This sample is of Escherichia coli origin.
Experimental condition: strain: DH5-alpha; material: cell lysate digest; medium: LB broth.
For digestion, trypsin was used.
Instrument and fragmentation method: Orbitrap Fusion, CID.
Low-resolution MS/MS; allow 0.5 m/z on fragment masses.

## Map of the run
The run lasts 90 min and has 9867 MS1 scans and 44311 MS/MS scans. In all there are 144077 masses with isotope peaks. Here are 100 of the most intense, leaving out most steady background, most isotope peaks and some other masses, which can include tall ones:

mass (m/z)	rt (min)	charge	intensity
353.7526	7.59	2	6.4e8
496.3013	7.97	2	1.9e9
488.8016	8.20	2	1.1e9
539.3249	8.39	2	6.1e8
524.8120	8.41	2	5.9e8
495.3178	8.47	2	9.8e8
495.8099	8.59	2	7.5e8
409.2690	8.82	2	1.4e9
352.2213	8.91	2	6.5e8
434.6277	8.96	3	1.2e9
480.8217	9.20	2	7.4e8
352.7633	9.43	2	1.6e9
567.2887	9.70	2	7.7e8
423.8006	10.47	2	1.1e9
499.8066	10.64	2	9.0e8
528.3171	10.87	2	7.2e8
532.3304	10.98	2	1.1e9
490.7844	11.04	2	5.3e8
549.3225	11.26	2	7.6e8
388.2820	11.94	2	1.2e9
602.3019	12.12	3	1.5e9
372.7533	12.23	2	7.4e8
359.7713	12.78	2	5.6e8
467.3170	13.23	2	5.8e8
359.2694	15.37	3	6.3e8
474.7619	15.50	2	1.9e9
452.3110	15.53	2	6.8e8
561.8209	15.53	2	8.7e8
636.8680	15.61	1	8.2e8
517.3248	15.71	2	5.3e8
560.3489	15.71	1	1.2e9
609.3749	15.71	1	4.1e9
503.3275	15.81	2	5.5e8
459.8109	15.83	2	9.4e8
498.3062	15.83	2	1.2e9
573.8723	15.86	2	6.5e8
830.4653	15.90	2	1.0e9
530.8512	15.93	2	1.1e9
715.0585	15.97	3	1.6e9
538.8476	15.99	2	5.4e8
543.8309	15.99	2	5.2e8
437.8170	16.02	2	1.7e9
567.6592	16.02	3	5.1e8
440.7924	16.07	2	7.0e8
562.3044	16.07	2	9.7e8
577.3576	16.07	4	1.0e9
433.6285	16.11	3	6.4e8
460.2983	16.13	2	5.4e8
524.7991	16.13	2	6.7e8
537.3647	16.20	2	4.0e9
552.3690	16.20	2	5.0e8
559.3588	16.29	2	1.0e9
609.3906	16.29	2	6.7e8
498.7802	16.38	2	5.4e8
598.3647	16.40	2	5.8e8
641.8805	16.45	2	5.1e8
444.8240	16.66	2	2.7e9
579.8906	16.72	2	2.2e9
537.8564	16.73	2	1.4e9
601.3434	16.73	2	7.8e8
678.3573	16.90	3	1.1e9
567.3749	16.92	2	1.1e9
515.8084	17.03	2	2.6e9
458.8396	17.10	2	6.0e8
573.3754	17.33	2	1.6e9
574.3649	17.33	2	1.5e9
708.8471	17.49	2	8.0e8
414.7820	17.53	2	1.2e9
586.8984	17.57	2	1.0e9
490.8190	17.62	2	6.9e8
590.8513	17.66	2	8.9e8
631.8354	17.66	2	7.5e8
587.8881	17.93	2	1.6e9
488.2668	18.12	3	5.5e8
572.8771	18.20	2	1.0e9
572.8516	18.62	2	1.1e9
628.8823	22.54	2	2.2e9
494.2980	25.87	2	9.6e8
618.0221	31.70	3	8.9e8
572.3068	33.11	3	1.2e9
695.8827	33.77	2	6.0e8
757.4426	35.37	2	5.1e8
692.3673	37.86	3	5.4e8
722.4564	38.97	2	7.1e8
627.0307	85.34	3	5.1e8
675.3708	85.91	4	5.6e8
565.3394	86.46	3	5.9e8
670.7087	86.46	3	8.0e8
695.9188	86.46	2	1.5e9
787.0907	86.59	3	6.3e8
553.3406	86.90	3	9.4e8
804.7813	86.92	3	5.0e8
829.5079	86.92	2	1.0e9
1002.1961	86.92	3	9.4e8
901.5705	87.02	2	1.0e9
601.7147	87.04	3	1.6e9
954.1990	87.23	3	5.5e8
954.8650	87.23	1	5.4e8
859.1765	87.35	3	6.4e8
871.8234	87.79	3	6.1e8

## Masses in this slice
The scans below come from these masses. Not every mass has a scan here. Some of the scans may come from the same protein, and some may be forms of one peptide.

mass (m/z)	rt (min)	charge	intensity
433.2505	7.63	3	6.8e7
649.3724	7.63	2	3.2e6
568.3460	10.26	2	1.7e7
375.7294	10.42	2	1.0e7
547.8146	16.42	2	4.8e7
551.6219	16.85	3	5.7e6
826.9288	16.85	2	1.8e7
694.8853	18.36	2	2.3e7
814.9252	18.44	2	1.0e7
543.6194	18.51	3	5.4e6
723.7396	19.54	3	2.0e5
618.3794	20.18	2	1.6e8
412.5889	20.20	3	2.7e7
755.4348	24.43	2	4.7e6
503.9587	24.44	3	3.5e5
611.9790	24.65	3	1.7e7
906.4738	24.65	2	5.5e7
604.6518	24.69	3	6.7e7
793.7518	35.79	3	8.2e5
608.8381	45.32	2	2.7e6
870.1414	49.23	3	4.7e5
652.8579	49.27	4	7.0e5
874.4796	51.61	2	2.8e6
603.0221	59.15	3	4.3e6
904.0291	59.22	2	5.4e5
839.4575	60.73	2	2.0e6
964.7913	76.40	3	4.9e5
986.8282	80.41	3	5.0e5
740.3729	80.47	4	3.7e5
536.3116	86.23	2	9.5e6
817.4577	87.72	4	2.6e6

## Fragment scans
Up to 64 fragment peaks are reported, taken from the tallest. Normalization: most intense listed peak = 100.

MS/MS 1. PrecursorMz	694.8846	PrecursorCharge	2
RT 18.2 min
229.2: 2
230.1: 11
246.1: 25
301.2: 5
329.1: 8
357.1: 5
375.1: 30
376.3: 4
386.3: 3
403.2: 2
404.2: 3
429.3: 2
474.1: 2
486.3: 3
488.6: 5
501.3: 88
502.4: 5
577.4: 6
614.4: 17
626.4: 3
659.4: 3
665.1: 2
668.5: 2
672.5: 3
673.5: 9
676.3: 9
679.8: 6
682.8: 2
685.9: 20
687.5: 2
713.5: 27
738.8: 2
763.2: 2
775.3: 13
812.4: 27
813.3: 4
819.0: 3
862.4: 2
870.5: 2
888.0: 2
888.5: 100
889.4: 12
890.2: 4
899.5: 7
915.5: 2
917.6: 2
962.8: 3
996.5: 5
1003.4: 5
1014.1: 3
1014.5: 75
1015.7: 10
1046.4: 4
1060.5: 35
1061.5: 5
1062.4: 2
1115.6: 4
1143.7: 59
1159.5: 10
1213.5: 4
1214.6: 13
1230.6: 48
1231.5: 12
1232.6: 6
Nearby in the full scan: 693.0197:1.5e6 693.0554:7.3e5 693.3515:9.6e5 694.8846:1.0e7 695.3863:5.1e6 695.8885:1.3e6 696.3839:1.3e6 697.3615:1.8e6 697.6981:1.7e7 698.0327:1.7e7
Assignment: (+229.16)-VGDIVVSDEAR (0.99)
From: 5'-methylthioadenosine/S-adenosylhomocysteine nucleosidase (mtnN, P0AF14)
Peak assignments:
| m/z | ion |
|---|---|
| 229.2 | y2-17 |
| 246.1 | y2 |
| 301.2 | a1 |
| 329.1 | b1 |
| 357.1 | y3-18 |
| 375.1 | y3 |
| 376.3 | y3 M+1 |
| 386.3 | b2 |
| 501.3 | b3 |
| 577.4 | y5 |
| 614.4 | b4 |
| 676.3 | y6 |
| 685.9 | p-18(2+) |
| 713.5 | b5 |
| 775.3 | y7 |
| 812.4 | b6 |
| 813.3 | b6 M+1 |
| 870.5 | y8-18 |
| 888.5 | y8 |
| 889.4 | y8 M+1 |
| 899.5 | b7 |
| 996.5 | b8-18 |
| 1014.5 | b8 |
| 1015.7 | b8 M+1 |
| 1060.5 | y10 |
| 1061.5 | y10 M+1 |
| 1115.6 | a9 |
| 1143.7 | b9 |
| 1214.6 | b10 |

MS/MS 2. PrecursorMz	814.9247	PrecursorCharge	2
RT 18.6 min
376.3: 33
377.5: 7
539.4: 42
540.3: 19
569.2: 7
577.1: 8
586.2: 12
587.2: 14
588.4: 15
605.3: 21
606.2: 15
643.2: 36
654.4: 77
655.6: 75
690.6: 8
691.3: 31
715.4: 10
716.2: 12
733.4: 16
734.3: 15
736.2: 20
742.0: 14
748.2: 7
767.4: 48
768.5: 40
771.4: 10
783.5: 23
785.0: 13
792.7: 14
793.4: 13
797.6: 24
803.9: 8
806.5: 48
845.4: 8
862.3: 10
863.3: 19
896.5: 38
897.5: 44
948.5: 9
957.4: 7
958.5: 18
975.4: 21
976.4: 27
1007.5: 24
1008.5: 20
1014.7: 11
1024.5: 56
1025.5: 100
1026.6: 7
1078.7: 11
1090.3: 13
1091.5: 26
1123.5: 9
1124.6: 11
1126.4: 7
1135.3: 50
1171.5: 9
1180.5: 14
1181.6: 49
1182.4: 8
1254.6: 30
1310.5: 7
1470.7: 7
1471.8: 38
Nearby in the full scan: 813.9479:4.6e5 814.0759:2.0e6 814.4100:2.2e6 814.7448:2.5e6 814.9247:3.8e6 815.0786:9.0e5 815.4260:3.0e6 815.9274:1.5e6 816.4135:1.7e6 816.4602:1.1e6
Assignment: FTAEGVQEIDYK(+229.16) (0.99)
From: Small ribosomal subunit protein bS18 (rpsR, P0A7T9)
Peak assignments:
| m/z | ion |
|---|---|
| 376.3 | y1 |
| 377.5 | y1 M+1 |
| 539.4 | y2 |
| 540.3 | y2 M+1 |
| 587.2 | b6-18 |
| 605.3 | b6 |
| 654.4 | y3 |
| 691.3 | y10(2+) |
| 715.4 | b7-18 |
| 733.4 | b7 |
| 767.4 | y4 |
| 845.4 | b8-17 |
| 862.3 | b8 |
| 896.5 | y5 |
| 957.4 | b9-18 |
| 958.5 | b9-17 |
| 975.4 | b9 |
| 1007.5 | y6-17 |
| 1024.5 | y6 |
| 1123.5 | y7 |
| 1180.5 | y8 |

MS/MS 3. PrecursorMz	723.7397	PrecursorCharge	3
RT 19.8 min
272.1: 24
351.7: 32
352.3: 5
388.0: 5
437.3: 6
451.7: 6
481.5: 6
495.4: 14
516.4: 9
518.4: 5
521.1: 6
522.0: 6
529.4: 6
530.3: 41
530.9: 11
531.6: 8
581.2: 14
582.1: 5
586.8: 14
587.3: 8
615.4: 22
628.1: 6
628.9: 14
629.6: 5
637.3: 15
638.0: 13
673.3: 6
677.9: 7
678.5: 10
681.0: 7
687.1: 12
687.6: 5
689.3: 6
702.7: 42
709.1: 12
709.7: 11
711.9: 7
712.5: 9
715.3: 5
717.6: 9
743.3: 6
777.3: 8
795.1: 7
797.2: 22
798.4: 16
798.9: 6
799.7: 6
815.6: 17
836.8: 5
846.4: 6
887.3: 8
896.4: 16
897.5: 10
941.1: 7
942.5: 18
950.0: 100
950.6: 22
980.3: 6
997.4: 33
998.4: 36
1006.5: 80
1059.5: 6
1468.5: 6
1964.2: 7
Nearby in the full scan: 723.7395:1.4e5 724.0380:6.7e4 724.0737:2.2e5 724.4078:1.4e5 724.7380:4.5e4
Assignment: (+229.16)-K(+229.16)DAQSALTVSETTFGR (0.99)
From: Large ribosomal subunit protein uL4 (rplD, P60725)
Peak assignments:
| m/z | ion |
|---|---|
| 351.7 | b2(2+) |
| 451.7 | b4(2+) |
| 530.3 | b6(2+) |
| 581.2 | y5 |
| 582.1 | y5 M+1 |
| 586.8 | b7(2+) |
| 587.3 | b1 |
| 637.3 | b8(2+) |
| 677.9 | b9-18(2+) |
| 687.1 | b9(2+) |
| 795.1 | b11(2+) |
| 797.2 | y7 |
| 887.3 | b13-18(2+) or b13-17(2+) |
| 896.4 | y8 |
| 897.5 | y8 M+1 |
| 997.4 | y9 |
| 998.4 | b15(2+) |
| 1059.5 | b6 |

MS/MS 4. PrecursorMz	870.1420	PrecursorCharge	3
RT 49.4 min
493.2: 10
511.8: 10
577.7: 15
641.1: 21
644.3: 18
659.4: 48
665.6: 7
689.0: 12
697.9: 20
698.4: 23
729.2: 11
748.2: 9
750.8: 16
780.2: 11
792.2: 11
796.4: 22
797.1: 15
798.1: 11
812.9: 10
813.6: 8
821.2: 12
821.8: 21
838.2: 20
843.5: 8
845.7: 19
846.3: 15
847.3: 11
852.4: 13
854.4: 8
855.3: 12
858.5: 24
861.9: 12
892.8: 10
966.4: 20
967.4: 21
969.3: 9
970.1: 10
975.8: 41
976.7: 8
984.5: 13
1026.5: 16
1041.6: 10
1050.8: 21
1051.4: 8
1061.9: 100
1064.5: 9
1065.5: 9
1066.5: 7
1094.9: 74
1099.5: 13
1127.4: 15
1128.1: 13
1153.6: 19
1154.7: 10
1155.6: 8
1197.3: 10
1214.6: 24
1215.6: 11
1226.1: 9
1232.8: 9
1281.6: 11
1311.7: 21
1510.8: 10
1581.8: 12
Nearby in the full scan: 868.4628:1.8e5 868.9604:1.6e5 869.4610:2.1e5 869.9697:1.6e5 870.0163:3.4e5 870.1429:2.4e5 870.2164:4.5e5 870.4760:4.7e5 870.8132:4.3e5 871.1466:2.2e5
Assignment: (+229.16)-TNAQPISVIQIDDPNNPGEK(+229.16) (0.90)
From: Uncharacterized protein YebY (yebY, P64506)
Peak assignments:
| m/z | ion |
|---|---|
| 644.3 | b4 |
| 659.4 | y4 |
| 689.0 | b11-18(2+) |
| 697.9 | b11(2+) |
| 812.9 | b13(2+) |
| 854.4 | b6 |
| 861.9 | b14(2+) |
| 966.4 | y7-18 or b16-18(2+) |
| 967.4 | y7-17 |
| 975.8 | b16(2+) |
| 984.5 | y7 |
| 1099.5 | y8 |
| 1153.6 | b9 |
| 1154.7 | b9 M+1 |
| 1214.6 | y9 |
| 1215.6 | y9 M+1 |
| 1281.6 | b10 |

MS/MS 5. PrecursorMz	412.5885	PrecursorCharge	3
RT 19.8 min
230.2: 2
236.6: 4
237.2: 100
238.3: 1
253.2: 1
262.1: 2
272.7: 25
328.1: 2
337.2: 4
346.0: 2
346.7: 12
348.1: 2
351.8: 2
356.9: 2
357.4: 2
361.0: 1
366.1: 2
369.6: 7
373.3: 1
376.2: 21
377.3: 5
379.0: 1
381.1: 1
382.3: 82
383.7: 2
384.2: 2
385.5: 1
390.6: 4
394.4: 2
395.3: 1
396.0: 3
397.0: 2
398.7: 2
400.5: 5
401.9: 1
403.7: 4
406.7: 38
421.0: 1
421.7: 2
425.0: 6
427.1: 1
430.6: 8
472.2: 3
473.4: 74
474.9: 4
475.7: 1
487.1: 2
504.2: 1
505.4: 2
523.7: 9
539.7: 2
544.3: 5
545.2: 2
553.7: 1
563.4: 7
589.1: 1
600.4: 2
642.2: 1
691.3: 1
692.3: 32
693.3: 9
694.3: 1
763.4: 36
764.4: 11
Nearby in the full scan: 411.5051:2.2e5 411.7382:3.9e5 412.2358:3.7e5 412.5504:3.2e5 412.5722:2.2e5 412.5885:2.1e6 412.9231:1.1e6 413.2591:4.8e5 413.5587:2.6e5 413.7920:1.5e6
Assignment: (+229.16)-FSVEAPK(+229.16) (0.99)
From: Large ribosomal subunit protein uL4 (rplD, P60725)
Peak assignments:
| m/z | ion |
|---|---|
| 237.2 | y2(2+) |
| 272.7 | y3(2+) |
| 337.2 | y4(2+) |
| 346.7 | b4(2+) |
| 376.2 | y1 |
| 382.3 | b5(2+) |
| 406.7 | p-18(3+) |
| 473.4 | y2 |
| 544.3 | y3 |
| 545.2 | y3 M+1 |
| 563.4 | b3 |
| 692.3 | b4 |
| 693.3 | b4 M+1 |
| 763.4 | b5 |
| 764.4 | b5 M+1 |

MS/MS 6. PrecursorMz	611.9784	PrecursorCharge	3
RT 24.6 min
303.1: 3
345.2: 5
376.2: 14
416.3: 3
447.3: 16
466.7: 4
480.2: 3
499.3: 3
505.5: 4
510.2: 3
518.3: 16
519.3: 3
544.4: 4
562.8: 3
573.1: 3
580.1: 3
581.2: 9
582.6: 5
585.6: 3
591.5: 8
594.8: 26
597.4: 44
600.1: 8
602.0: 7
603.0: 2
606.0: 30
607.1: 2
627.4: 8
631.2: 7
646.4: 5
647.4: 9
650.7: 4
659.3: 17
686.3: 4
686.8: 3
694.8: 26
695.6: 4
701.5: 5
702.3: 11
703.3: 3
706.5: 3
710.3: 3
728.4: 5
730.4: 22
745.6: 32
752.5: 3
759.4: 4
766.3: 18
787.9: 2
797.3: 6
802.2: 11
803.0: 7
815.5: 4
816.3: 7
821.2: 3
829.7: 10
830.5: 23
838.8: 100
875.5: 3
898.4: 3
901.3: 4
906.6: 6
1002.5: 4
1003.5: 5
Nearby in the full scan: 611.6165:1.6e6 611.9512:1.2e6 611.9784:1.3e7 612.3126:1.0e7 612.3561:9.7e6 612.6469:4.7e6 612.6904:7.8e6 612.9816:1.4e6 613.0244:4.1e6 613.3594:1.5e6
Relative to scan 3, the neutral mass is about 335.28 Da lighter. The peaks in common include that scan's y5. Shifted by that mass, divided by the ion's charge: scan 3's b11(2+) to 627.4 (b10(2+) here), b15(2+) to 830.5 (b14(2+) here).
Assignment: (+229.16)-DAQSALTVSETTFGR plus a sodium ion in place of a proton (+21.982 Da), site not determined (0.90)
From: Large ribosomal subunit protein uL4 (rplD, P60725)
Peak assignments:
| m/z | ion |
|---|---|
| 345.2 | b1 |
| 416.3 | b2 |
| 480.2 | y4 |
| 510.2 | y9(2+) |
| 544.4 | b3 |
| 581.2 | y5 |
| 606.0 | p-18(3+) |
| 627.4 | b10(2+) |
| 631.2 | b4 |
| 702.3 | b5 |
| 703.3 | b5 M+1 |
| 745.6 | y14(2+) |
| 802.2 | b13(2+) |
| 815.5 | b6 |
| 830.5 | b14(2+) |

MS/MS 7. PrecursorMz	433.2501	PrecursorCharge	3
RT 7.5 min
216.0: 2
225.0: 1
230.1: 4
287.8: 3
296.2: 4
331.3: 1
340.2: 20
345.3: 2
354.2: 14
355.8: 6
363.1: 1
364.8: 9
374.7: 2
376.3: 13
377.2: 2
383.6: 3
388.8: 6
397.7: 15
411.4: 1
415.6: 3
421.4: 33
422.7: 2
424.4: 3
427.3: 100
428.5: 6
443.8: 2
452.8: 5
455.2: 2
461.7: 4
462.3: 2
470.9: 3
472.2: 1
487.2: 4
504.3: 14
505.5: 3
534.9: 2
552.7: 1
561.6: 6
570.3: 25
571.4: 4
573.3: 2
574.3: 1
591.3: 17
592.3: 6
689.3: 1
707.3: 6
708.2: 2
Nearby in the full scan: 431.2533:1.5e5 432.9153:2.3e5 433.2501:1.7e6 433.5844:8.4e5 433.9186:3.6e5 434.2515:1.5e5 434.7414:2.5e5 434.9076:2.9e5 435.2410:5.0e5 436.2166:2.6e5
Assignment: (+229.16)-PQDHSQK(+229.16) (0.98)
From: Large ribosomal subunit protein uL4 (rplD, P60725)
Peak assignments:
| m/z | ion |
|---|---|
| 296.2 | y3(2+) |
| 354.2 | b4(2+) |
| 364.8 | y4(2+) |
| 376.3 | y1 |
| 377.2 | y1 M+1 |
| 397.7 | b5(2+) |
| 455.2 | b2 |
| 461.7 | b6(2+) |
| 504.3 | y2 |
| 505.5 | y2 M+1 |
| 570.3 | b3 |
| 571.4 | b3 M+1 |
| 591.3 | y3 |
| 592.3 | y3 M+1 |
| 707.3 | b4 |
| 708.2 | b4 M+1 |

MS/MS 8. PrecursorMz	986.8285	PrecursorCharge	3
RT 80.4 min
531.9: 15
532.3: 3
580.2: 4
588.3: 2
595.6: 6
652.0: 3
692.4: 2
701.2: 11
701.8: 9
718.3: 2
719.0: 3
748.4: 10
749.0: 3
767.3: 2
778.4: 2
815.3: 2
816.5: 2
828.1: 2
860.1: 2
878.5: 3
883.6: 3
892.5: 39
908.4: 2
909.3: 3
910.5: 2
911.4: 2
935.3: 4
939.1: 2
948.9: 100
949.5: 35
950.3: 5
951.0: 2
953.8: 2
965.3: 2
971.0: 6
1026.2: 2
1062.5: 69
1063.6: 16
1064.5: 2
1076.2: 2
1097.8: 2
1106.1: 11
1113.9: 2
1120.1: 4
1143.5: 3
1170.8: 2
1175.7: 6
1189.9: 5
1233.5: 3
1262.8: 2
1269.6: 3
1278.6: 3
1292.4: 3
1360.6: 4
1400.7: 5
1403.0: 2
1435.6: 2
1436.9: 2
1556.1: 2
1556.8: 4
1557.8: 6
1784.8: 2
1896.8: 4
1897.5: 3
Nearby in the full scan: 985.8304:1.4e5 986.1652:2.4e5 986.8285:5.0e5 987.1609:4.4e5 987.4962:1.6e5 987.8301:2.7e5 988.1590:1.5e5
Assignment: (+229.16)-HDADVTAFGYEYGQLPGC(+57.02)PAGFK(+229.16) (0.99)
From: 5'-methylthioadenosine/S-adenosylhomocysteine nucleosidase (mtnN, P0AF14)
Peak assignments:
| m/z | ion |
|---|---|
| 531.9 | y8(2+) |
| 580.2 | y3 |
| 588.3 | y9(2+) |
| 718.3 | b11(2+) |
| 748.4 | y5 |
| 767.3 | b5 |
| 892.5 | b14(2+) |
| 911.4 | a7 |
| 948.9 | b15(2+) |
| 1062.5 | y8 |
| 1063.6 | y8 M+1 |
| 1106.1 | b18(2+) |
| 1143.5 | b9 |
| 1175.7 | y9 |
| 1189.9 | b20(2+) |
| 1278.6 | a10 |
| 1360.6 | y11 |
| 1435.6 | b11 |
| 1896.8 | b15 |

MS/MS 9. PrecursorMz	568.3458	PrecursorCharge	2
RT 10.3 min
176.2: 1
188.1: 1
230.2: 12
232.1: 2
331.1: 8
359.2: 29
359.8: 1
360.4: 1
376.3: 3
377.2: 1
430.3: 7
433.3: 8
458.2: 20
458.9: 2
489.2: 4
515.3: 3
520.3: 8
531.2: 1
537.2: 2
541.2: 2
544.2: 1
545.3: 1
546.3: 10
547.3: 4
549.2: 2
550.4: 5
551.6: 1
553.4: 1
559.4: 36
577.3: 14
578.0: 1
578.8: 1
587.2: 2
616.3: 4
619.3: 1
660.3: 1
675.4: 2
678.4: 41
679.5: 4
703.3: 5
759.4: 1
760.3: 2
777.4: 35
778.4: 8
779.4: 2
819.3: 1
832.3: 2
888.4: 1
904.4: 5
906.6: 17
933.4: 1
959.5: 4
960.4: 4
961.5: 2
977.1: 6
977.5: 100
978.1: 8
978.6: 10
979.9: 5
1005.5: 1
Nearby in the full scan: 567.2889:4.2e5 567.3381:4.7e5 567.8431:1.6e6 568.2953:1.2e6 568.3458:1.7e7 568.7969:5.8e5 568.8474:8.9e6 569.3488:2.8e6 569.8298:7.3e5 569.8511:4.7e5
Assignment: (+229.16)-EVTGSGK(+229.16) (0.99)
From: Large ribosomal subunit protein uL4 (rplD, P60725)
Peak assignments:
| m/z | ion |
|---|---|
| 331.1 | a1 |
| 359.2 | b1 |
| 376.3 | y1 |
| 377.2 | y1 M+1 |
| 430.3 | a2 |
| 433.3 | y2 |
| 458.2 | b2 |
| 520.3 | y3 |
| 577.3 | y4 |
| 616.3 | b4 |
| 678.4 | y5 |
| 679.5 | y5 M+1 |
| 703.3 | b5 |
| 777.4 | y6 |
| 778.4 | y6 M+1 |

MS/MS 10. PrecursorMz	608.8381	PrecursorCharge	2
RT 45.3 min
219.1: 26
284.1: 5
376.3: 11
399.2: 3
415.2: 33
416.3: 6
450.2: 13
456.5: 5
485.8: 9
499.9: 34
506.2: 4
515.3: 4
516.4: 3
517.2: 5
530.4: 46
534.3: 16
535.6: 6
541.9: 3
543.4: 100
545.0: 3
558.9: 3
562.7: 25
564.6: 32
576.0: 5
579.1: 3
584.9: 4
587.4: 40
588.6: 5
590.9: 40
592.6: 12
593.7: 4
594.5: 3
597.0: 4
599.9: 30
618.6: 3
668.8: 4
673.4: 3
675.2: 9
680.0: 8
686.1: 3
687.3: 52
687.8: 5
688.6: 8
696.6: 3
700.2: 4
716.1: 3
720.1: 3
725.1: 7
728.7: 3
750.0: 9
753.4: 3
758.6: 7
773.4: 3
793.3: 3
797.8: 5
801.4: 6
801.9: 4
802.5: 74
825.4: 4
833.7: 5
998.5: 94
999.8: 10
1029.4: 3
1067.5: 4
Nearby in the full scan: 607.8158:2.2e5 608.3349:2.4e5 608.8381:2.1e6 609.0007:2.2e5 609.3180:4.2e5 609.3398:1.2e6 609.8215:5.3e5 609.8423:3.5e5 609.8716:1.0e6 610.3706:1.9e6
Assignment: (+229.16)-DATGIDPVSL (0.99)
From: Large ribosomal subunit protein uL4 (rplD, P60725)
Peak assignments:
| m/z | ion |
|---|---|
| 219.1 | y2 |
| 415.2 | y4 |
| 517.2 | b3 |
| 530.4 | y5 |
| 599.9 | p-18(2+) |
| 687.3 | b5 |
| 801.4 | y8 |
| 802.5 | b6 |
| 998.5 | b8 |
| 1067.5 | b9-18 |

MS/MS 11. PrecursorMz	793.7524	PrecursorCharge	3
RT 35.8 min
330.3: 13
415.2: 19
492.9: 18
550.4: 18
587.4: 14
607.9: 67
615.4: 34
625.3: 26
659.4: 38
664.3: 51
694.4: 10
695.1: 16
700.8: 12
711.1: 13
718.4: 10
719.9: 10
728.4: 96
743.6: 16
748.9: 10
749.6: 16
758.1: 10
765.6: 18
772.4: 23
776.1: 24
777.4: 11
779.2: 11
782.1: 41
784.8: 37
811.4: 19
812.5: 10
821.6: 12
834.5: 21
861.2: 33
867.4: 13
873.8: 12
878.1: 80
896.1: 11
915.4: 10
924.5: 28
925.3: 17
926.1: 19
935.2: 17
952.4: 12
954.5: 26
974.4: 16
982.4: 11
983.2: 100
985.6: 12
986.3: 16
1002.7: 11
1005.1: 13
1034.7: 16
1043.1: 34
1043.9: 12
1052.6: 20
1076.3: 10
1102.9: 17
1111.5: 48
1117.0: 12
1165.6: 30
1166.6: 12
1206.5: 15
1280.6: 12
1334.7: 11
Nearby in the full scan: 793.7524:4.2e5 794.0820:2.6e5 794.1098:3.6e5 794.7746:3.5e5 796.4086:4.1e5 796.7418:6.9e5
Against scan 4, this peptide measures about 229.17 Da lighter. Shared peaks include that scan's y4. Shifted by that mass, divided by the ion's charge: that scan's b4 to 415.2, b6 to 625.3, b9 to 924.5, b10 to 1052.6, b16(2+) to 861.2.
Assignment: TNAQPISVIQIDDPNNPGEK(+229.16) (0.99)
From: Uncharacterized protein YebY (yebY, P64506)
Peak assignments:
| m/z | ion |
|---|---|
| 330.3 | y4(2+) |
| 415.2 | b4 |
| 492.9 | y7(2+) |
| 550.4 | y8(2+) |
| 607.9 | y9(2+) |
| 625.3 | b6 |
| 659.4 | y4 |
| 664.3 | y10(2+) |
| 728.4 | y11(2+) |
| 784.8 | y12(2+) |
| 811.4 | b8 |
| 812.5 | b8 M+1 |
| 834.5 | y13(2+) |
| 861.2 | b16(2+) |
| 878.1 | y14(2+) |
| 924.5 | b9 |
| 925.3 | b9 M+1 |
| 983.2 | y16(2+) |
| 1002.7 | b19(2+) |
| 1052.6 | b10 |
| 1165.6 | b11 |
| 1166.6 | b11 M+1 |
| 1280.6 | b12 |

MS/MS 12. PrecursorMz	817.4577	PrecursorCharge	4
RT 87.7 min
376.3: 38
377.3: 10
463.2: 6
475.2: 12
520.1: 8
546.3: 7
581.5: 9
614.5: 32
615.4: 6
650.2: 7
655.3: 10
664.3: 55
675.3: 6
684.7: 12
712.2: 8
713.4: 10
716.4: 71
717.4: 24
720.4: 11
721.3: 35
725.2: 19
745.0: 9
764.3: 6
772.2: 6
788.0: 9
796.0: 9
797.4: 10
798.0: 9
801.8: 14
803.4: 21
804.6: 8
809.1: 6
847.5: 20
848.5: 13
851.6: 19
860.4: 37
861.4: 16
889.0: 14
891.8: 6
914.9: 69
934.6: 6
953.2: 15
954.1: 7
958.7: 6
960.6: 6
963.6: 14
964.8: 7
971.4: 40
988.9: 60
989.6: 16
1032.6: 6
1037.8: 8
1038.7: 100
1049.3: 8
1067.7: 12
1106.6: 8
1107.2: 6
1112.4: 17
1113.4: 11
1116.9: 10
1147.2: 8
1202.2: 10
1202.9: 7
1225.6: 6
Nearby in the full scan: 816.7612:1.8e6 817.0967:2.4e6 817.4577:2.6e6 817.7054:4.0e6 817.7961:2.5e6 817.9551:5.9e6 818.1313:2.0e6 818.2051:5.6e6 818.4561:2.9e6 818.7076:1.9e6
Assignment: (+229.16)-GEPAEFPVNGVIPGWIEALTLMPVGSK(+229.16) (0.90)
From: FKBP-type 22 kDa peptidyl-prolyl cis-trans isomerase (fklB, P0A9L3)
Peak assignments:
| m/z | ion |
|---|---|
| 376.3 | y1 |
| 377.3 | y1 M+1 |
| 463.2 | y2 |
| 614.5 | b10(2+) |
| 713.4 | b5 |
| 716.4 | y5 |
| 717.4 | y5 M+1 |
| 797.4 | b14(2+) |
| 847.5 | y6 |
| 848.5 | y6 M+1 |
| 860.4 | b6 |
| 861.4 | b6 M+1 |
| 914.9 | y15(2+) |
| 960.6 | y7 |
| 971.4 | y16(2+) |
| 1049.3 | y18(2+) |

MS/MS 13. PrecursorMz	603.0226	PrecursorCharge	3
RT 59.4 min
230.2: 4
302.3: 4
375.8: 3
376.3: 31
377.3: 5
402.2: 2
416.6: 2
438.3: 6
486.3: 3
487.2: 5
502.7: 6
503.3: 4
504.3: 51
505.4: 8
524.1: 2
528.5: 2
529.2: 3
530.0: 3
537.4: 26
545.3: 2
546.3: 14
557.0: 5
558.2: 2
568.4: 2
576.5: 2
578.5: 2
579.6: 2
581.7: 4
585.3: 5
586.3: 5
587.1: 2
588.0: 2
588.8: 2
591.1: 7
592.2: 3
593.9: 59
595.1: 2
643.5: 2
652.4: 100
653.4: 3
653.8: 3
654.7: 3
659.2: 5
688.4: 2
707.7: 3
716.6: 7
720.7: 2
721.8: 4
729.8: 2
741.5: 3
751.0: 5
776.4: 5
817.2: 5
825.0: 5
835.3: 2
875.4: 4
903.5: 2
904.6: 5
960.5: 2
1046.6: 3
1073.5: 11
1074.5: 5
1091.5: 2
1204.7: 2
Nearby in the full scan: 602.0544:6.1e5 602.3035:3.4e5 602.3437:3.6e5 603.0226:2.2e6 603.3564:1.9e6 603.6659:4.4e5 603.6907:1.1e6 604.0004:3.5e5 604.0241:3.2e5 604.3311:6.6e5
Assignment: (+229.16)-QSSLMVESLVQK(+229.16) (0.99)
From: 5'-methylthioadenosine/S-adenosylhomocysteine nucleosidase (mtnN, P0AF14)
Peak assignments:
| m/z | ion |
|---|---|
| 376.3 | y1 |
| 377.3 | y1 M+1 |
| 438.3 | b6(2+) |
| 504.3 | y2 or a3 |
| 537.4 | b8-18(2+) |
| 546.3 | b8(2+) |
| 593.9 | b9-18(2+) |
| 652.4 | b10(2+) |
| 776.4 | b5 |
| 875.4 | b6 |
| 1073.5 | b8-18 |
| 1074.5 | b8-18 M+1 |
| 1091.5 | b8 |
| 1204.7 | b9 |

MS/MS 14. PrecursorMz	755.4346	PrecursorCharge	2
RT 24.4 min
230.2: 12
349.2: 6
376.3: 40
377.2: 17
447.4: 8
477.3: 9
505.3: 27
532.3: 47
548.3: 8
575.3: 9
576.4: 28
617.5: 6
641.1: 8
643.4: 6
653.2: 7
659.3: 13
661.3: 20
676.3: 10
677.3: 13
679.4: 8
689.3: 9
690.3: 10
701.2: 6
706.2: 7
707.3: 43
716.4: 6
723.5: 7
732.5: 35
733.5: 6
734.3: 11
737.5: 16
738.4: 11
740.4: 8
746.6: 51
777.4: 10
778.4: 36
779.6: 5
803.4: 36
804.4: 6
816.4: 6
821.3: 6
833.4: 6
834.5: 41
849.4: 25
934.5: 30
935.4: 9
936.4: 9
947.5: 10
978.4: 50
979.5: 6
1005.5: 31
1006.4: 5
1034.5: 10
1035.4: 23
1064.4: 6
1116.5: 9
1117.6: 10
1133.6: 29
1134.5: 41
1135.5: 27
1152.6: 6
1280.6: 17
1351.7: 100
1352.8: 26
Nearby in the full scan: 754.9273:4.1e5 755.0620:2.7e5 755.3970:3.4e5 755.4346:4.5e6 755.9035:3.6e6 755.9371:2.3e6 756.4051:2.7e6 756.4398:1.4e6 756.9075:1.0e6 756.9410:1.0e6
Assignment: (+229.16)-FQAMAAEGVK(+229.16) (0.99)
From: FKBP-type 22 kDa peptidyl-prolyl cis-trans isomerase (fklB, P0A9L3)
Peak assignments:
| m/z | ion |
|---|---|
| 349.2 | a1 |
| 376.3 | y1 |
| 377.2 | b1 |
| 477.3 | a2 |
| 505.3 | b2 |
| 532.3 | y3 |
| 548.3 | a3 |
| 576.4 | b3 |
| 643.4 | y4-18 |
| 661.3 | y4 |
| 679.4 | a4 |
| 689.3 | b4-18 |
| 690.3 | b4-17 |
| 707.3 | b4 |
| 732.5 | y5 |
| 733.5 | y5 M+1 |
| 746.6 | p-18(2+) |
| 778.4 | b5 |
| 803.4 | y6 |
| 804.4 | y6 M+1 |
| 821.3 | a6 |
| 849.4 | b6 |
| 934.5 | y7 |
| 935.4 | y7 M+1 |
| 978.4 | b7 |
| 979.5 | b7 M+1 |
| 1005.5 | y8 |
| 1006.4 | y8 M+1 |
| 1035.4 | b8 |
| 1116.5 | b9-18 or y9-17 |
| 1117.6 | b9-17 |
| 1133.6 | y9 |
| 1134.5 | b9 |
| 1135.5 | b9 M+1 |

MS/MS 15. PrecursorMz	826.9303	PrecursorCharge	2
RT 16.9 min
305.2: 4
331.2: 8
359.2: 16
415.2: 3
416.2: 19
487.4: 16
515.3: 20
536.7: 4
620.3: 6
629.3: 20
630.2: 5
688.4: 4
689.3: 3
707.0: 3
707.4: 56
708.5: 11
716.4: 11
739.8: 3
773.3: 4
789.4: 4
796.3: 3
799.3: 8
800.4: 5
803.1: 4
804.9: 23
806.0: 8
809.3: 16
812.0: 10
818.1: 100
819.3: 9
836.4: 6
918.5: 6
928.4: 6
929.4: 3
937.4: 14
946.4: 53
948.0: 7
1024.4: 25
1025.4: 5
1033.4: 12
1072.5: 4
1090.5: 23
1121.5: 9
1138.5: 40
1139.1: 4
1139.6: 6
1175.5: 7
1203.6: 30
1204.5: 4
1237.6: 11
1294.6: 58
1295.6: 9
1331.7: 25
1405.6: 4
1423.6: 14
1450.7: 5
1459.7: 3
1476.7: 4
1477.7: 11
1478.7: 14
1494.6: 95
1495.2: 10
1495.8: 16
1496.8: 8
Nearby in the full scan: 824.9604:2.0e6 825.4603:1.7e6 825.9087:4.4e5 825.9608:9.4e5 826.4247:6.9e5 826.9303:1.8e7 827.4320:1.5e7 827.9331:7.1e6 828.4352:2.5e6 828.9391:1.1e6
Assignment: (+229.16)-EGVNSTESGLQFR (0.99)
From: FKBP-type 22 kDa peptidyl-prolyl cis-trans isomerase (fklB, P0A9L3)
Peak assignments:
| m/z | ion |
|---|---|
| 305.2 | y2-17 |
| 331.2 | a1 |
| 359.2 | b1 |
| 416.2 | b2 |
| 487.4 | a3 |
| 515.3 | b3 |
| 620.3 | y5 |
| 629.3 | b4 |
| 630.2 | b4 M+1 |
| 688.4 | a5 |
| 707.4 | y6 |
| 708.5 | y6 M+1 |
| 716.4 | b5 |
| 789.4 | a6 |
| 799.3 | b6-18 |
| 818.1 | p-18(2+) |
| 836.4 | y7 |
| 918.5 | a7 |
| 928.4 | b7-18 |
| 937.4 | y8 |
| 946.4 | b7 |
| 1024.4 | y9 |
| 1025.4 | y9 M+1 |
| 1033.4 | b8 |
| 1072.5 | b9-18 |
| 1090.5 | b9 |
| 1121.5 | y10-17 |
| 1138.5 | y10 |
| 1175.5 | a10 |
| 1203.6 | b10 |
| 1204.5 | b10 M+1 |
| 1237.6 | y11 |
| 1294.6 | y12 |
| 1295.6 | y12 M+1 |
| 1331.7 | b11 |
| 1450.7 | a12 |
| 1478.7 | b12 |

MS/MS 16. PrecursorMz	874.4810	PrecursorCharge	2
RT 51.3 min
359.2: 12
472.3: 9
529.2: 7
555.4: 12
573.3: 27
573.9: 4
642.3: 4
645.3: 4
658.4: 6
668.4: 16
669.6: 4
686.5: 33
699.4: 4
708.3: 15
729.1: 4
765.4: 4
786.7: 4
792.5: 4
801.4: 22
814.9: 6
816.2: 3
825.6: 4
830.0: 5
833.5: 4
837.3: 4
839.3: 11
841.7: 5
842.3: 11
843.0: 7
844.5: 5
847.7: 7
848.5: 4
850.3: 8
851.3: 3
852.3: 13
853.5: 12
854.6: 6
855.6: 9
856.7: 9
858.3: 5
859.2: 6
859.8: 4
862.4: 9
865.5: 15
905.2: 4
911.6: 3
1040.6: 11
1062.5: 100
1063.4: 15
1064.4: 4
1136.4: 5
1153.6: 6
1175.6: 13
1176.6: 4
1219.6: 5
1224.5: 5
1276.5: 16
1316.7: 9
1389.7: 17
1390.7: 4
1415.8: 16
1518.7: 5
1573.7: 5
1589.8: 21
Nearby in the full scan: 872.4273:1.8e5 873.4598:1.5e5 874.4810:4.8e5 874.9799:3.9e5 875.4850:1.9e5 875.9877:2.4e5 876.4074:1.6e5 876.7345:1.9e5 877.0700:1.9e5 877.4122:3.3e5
Assignment: (+229.16)-ELTIPQELAYGER (0.99)
From: FKBP-type 22 kDa peptidyl-prolyl cis-trans isomerase (fklB, P0A9L3)
Peak assignments:
| m/z | ion |
|---|---|
| 359.2 | b1 |
| 472.3 | b2 |
| 555.4 | b3-18 |
| 573.3 | b3 |
| 658.4 | a4 |
| 668.4 | b4-18 |
| 669.6 | b4-18 M+1 |
| 686.5 | b4 |
| 708.3 | y6 |
| 765.4 | b5-18 |
| 837.3 | y7 |
| 865.5 | p-18(2+) |
| 911.6 | b6 |
| 1040.6 | b7 |
| 1062.5 | y9 |
| 1063.4 | y9 M+1 |
| 1153.6 | b8 |
| 1175.6 | y10 |
| 1176.6 | y10 M+1 |
| 1224.5 | b9 |
| 1276.5 | y11 |
| 1389.7 | y12 |
| 1390.7 | y12 M+1 |
| 1573.7 | b12 |

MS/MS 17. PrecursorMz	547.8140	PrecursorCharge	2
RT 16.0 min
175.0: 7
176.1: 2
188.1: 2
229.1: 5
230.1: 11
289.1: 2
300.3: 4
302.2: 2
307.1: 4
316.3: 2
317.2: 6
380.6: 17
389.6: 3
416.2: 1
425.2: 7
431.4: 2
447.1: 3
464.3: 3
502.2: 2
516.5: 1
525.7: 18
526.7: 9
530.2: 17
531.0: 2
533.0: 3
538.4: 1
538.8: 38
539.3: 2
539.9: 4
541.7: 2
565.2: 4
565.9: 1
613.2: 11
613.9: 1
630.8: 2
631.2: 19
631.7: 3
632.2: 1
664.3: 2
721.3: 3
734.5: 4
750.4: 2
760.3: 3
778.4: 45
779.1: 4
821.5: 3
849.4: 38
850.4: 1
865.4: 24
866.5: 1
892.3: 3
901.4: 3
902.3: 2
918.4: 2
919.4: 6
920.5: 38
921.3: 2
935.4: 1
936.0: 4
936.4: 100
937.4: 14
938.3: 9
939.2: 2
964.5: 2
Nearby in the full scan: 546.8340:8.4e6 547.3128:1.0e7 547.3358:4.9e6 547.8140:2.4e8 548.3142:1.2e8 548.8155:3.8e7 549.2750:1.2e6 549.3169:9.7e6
Assignment: (+229.16)-SGGVTFAAR (0.99)
From: Large ribosomal subunit protein uL4 (rplD, P60725)
Peak assignments:
| m/z | ion |
|---|---|
| 175.0 | y1 |
| 229.1 | y2-17 |
| 380.6 | y8-18(2+) |
| 447.1 | y4-17 |
| 464.3 | y4 |
| 530.2 | b4 |
| 538.8 | p-18(2+) |
| 565.2 | y5 |
| 613.2 | b5-18 |
| 631.2 | b5 |
| 664.3 | y6 |
| 721.3 | y7 |
| 750.4 | a6 |
| 778.4 | y8 |
| 821.5 | a7 |
| 849.4 | b7 |
| 850.4 | b7 M+1 |
| 920.5 | b8 |
| 921.3 | b8 M+1 |

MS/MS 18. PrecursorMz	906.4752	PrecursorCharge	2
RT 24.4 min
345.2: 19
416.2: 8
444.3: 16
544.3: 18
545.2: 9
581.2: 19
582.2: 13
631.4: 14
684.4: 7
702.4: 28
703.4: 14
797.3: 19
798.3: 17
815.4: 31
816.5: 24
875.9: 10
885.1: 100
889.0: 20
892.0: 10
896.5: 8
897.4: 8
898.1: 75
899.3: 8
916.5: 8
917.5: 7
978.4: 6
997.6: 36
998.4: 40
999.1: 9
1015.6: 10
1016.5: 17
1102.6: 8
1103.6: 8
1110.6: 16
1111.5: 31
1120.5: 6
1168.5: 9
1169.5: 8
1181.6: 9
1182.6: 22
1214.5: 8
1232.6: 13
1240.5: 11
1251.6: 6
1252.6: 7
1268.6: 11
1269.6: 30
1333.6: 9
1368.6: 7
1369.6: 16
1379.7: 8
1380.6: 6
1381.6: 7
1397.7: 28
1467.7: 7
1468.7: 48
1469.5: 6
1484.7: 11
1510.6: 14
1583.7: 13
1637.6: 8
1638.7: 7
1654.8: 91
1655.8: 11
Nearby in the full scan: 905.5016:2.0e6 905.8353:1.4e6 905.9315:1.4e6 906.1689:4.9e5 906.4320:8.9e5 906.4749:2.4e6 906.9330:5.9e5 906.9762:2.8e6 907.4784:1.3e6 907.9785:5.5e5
Against scan 6, the neutral mass is about 21.98 Da lighter. Shared peaks include that scan's b1, b2, b3, b4, b5, b6 and y5.
Assignment: (+229.16)-DAQSALTVSETTFGR (0.99)
From: Large ribosomal subunit protein uL4 (rplD, P60725)
Peak assignments:
| m/z | ion |
|---|---|
| 345.2 | b1 |
| 416.2 | b2 |
| 544.3 | b3 |
| 545.2 | b3 M+1 |
| 581.2 | y5 |
| 631.4 | b4 |
| 684.4 | b5-18 |
| 702.4 | b5 |
| 703.4 | b5 M+1 |
| 797.3 | y7 |
| 815.4 | b6 |
| 896.5 | y8 |
| 897.4 | p-18(2+) |
| 916.5 | b7 |
| 997.6 | y9 |
| 998.4 | b8-17 |
| 1015.6 | b8 |
| 1102.6 | b9 |
| 1110.6 | y10 |
| 1181.6 | y11 |
| 1214.5 | b10-17 |
| 1251.6 | y12-17 |
| 1268.6 | y12 |
| 1379.7 | y13-17 |
| 1380.6 | y13-17 M+1 |
| 1467.7 | y14 |

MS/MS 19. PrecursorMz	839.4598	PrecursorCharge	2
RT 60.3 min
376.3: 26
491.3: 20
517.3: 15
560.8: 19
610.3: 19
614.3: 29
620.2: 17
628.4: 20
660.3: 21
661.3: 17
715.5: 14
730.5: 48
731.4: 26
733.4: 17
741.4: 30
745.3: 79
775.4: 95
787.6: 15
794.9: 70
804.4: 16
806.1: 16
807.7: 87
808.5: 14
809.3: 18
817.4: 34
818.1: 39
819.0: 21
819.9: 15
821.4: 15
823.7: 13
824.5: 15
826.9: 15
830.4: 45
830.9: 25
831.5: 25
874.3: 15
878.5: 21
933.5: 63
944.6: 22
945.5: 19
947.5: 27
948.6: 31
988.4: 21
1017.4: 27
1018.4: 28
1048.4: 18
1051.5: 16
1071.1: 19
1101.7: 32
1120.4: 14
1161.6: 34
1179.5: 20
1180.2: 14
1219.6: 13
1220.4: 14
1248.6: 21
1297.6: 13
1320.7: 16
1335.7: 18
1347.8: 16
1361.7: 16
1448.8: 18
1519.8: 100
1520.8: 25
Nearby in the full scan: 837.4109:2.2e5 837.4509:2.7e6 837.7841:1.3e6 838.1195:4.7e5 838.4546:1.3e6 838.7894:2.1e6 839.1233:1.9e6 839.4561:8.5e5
Assignment: (+229.16)-TGELDENLFLAAR (0.99)
From: Large ribosomal subunit protein uL4 (rplD, P60725)
Peak assignments:
| m/z | ion |
|---|---|
| 517.3 | b3 |
| 745.3 | b5 |
| 804.4 | y7 |
| 830.4 | p-18(2+) |
| 874.3 | b6 |
| 933.5 | y8 |
| 988.4 | b7 |
| 1048.4 | y9 |
| 1101.7 | b8 |
| 1161.6 | y10 |
| 1248.6 | b9 |
| 1347.8 | y12 |
| 1361.7 | b10 |

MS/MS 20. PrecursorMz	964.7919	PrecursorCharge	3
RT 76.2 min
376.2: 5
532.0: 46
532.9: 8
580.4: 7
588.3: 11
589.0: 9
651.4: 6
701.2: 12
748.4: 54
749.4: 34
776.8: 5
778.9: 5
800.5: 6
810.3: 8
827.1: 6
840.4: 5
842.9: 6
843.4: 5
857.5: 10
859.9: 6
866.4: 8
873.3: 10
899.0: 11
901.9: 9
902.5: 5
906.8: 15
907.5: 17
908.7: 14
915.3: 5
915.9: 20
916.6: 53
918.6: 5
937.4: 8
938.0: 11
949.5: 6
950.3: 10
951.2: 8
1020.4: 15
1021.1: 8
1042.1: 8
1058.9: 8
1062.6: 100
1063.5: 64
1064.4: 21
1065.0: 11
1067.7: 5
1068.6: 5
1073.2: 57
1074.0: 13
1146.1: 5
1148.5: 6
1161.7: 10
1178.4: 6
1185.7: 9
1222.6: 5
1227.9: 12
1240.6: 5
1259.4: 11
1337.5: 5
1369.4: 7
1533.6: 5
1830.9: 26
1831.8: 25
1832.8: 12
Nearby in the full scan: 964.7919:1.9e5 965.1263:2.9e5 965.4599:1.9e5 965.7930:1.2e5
Against scan 8, the neutral mass is about 66.11 Da lighter. The peaks in common include scan 8's y3, y5, y8, y8(2+) and y9(2+). Shifted by that mass, divided by the ion's charge: scan 8's b5 to 701.2 (b6 here), b11 to 1369.4 (b12 here), b15 to 1830.9 (b16 here), b15(2+) to 915.9 (b16(2+) here), b18(2+) to 1073.2 (b19(2+) here).
Assignment: YHDADVTAFGYEYGQLPGC(+57.02)PAGFK(+229.16) (0.99)
From: 5'-methylthioadenosine/S-adenosylhomocysteine nucleosidase (mtnN, P0AF14)
Peak assignments:
| m/z | ion |
|---|---|
| 376.2 | y1 |
| 532.0 | y8(2+) |
| 580.4 | y3 |
| 588.3 | y9(2+) |
| 651.4 | y4 |
| 701.2 | b6 |
| 748.4 | y5 |
| 827.1 | y13(2+) |
| 873.3 | b8 |
| 906.8 | b16-18(2+) |
| 915.9 | b16(2+) |
| 1020.4 | b9 |
| 1062.6 | y8 |
| 1063.5 | y8 M+1 |
| 1073.2 | b19(2+) |
| 1146.1 | y19(2+) |
| 1185.7 | b22(2+) |
| 1222.6 | b11-18 |
| 1240.6 | b11 |
| 1259.4 | b23(2+) |
| 1369.4 | b12 |
| 1830.9 | b16 |
| 1831.8 | b16 M+1 |

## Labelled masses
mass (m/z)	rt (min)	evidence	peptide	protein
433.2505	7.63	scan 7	(+229.16)-PQDHSQK(+229.16)	rplD
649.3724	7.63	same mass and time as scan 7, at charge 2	(+229.16)-PQDHSQK(+229.16)	rplD
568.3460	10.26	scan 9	(+229.16)-EVTGSGK(+229.16)	rplD
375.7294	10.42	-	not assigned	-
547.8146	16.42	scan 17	(+229.16)-SGGVTFAAR	rplD
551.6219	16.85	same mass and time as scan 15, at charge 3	(+229.16)-EGVNSTESGLQFR	fklB
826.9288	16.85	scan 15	(+229.16)-EGVNSTESGLQFR	fklB
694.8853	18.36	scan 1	(+229.16)-VGDIVVSDEAR	mtnN
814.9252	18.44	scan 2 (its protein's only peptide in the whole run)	FTAEGVQEIDYK(+229.16)	rpsR (rests on one peptide)
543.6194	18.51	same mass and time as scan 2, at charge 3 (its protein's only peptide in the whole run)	FTAEGVQEIDYK(+229.16)	rpsR (rests on one peptide)
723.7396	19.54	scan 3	(+229.16)-K(+229.16)DAQSALTVSETTFGR	rplD
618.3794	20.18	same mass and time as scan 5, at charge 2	(+229.16)-FSVEAPK(+229.16)	rplD
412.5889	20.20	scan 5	(+229.16)-FSVEAPK(+229.16)	rplD
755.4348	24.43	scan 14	(+229.16)-FQAMAAEGVK(+229.16)	fklB
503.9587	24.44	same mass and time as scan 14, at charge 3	(+229.16)-FQAMAAEGVK(+229.16)	fklB
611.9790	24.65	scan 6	(+229.16)-DAQSALTVSETTFGR and a sodium ion in place of a proton (+21.982 Da), position not fixed by the fragments	rplD
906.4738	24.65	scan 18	(+229.16)-DAQSALTVSETTFGR	rplD
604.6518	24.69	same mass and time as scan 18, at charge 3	(+229.16)-DAQSALTVSETTFGR	rplD
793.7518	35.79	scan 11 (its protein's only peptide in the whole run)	TNAQPISVIQIDDPNNPGEK(+229.16)	yebY (rests on one peptide)
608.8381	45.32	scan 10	(+229.16)-DATGIDPVSL	rplD
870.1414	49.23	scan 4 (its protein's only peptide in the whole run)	(+229.16)-TNAQPISVIQIDDPNNPGEK(+229.16)	yebY (rests on one peptide)
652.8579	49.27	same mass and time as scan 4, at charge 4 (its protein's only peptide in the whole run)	(+229.16)-TNAQPISVIQIDDPNNPGEK(+229.16)	yebY (rests on one peptide)
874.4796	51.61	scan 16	(+229.16)-ELTIPQELAYGER	fklB
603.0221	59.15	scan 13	(+229.16)-QSSLMVESLVQK(+229.16)	mtnN
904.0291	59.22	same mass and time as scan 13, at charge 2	(+229.16)-QSSLMVESLVQK(+229.16)	mtnN
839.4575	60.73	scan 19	(+229.16)-TGELDENLFLAAR	rplD
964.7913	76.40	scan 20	YHDADVTAFGYEYGQLPGC(+57.02)PAGFK(+229.16)	mtnN
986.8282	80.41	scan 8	(+229.16)-HDADVTAFGYEYGQLPGC(+57.02)PAGFK(+229.16)	mtnN
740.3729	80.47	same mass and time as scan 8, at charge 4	(+229.16)-HDADVTAFGYEYGQLPGC(+57.02)PAGFK(+229.16)	mtnN
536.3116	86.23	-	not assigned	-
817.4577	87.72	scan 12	(+229.16)-GEPAEFPVNGVIPGWIEALTLMPVGSK(+229.16)	fklB

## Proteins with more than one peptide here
- Scans 1, 8, 13 and 20: 4 peptides of 5'-methylthioadenosine/S-adenosylhomocysteine nucleosidase (mtnN, P0AF14). These scans cover residues 86-120 and 217-228 of its 232 residues.
- Scans 3, 5, 6, 7, 9, 10, 17, 18 and 19: 8 peptides of Large ribosomal subunit protein uL4 (rplD, P60725). These scans cover residues 6-21, 51-57, 80-95, 124-130, 150-162 and 171-180 of its 201 residues.
- Scans 12, 14, 15 and 16: 4 peptides of FKBP-type 22 kDa peptidyl-prolyl cis-trans isomerase (fklB, P0A9L3). These scans cover residues 77-86, 95-107, 144-170 and 172-184 of its 206 residues.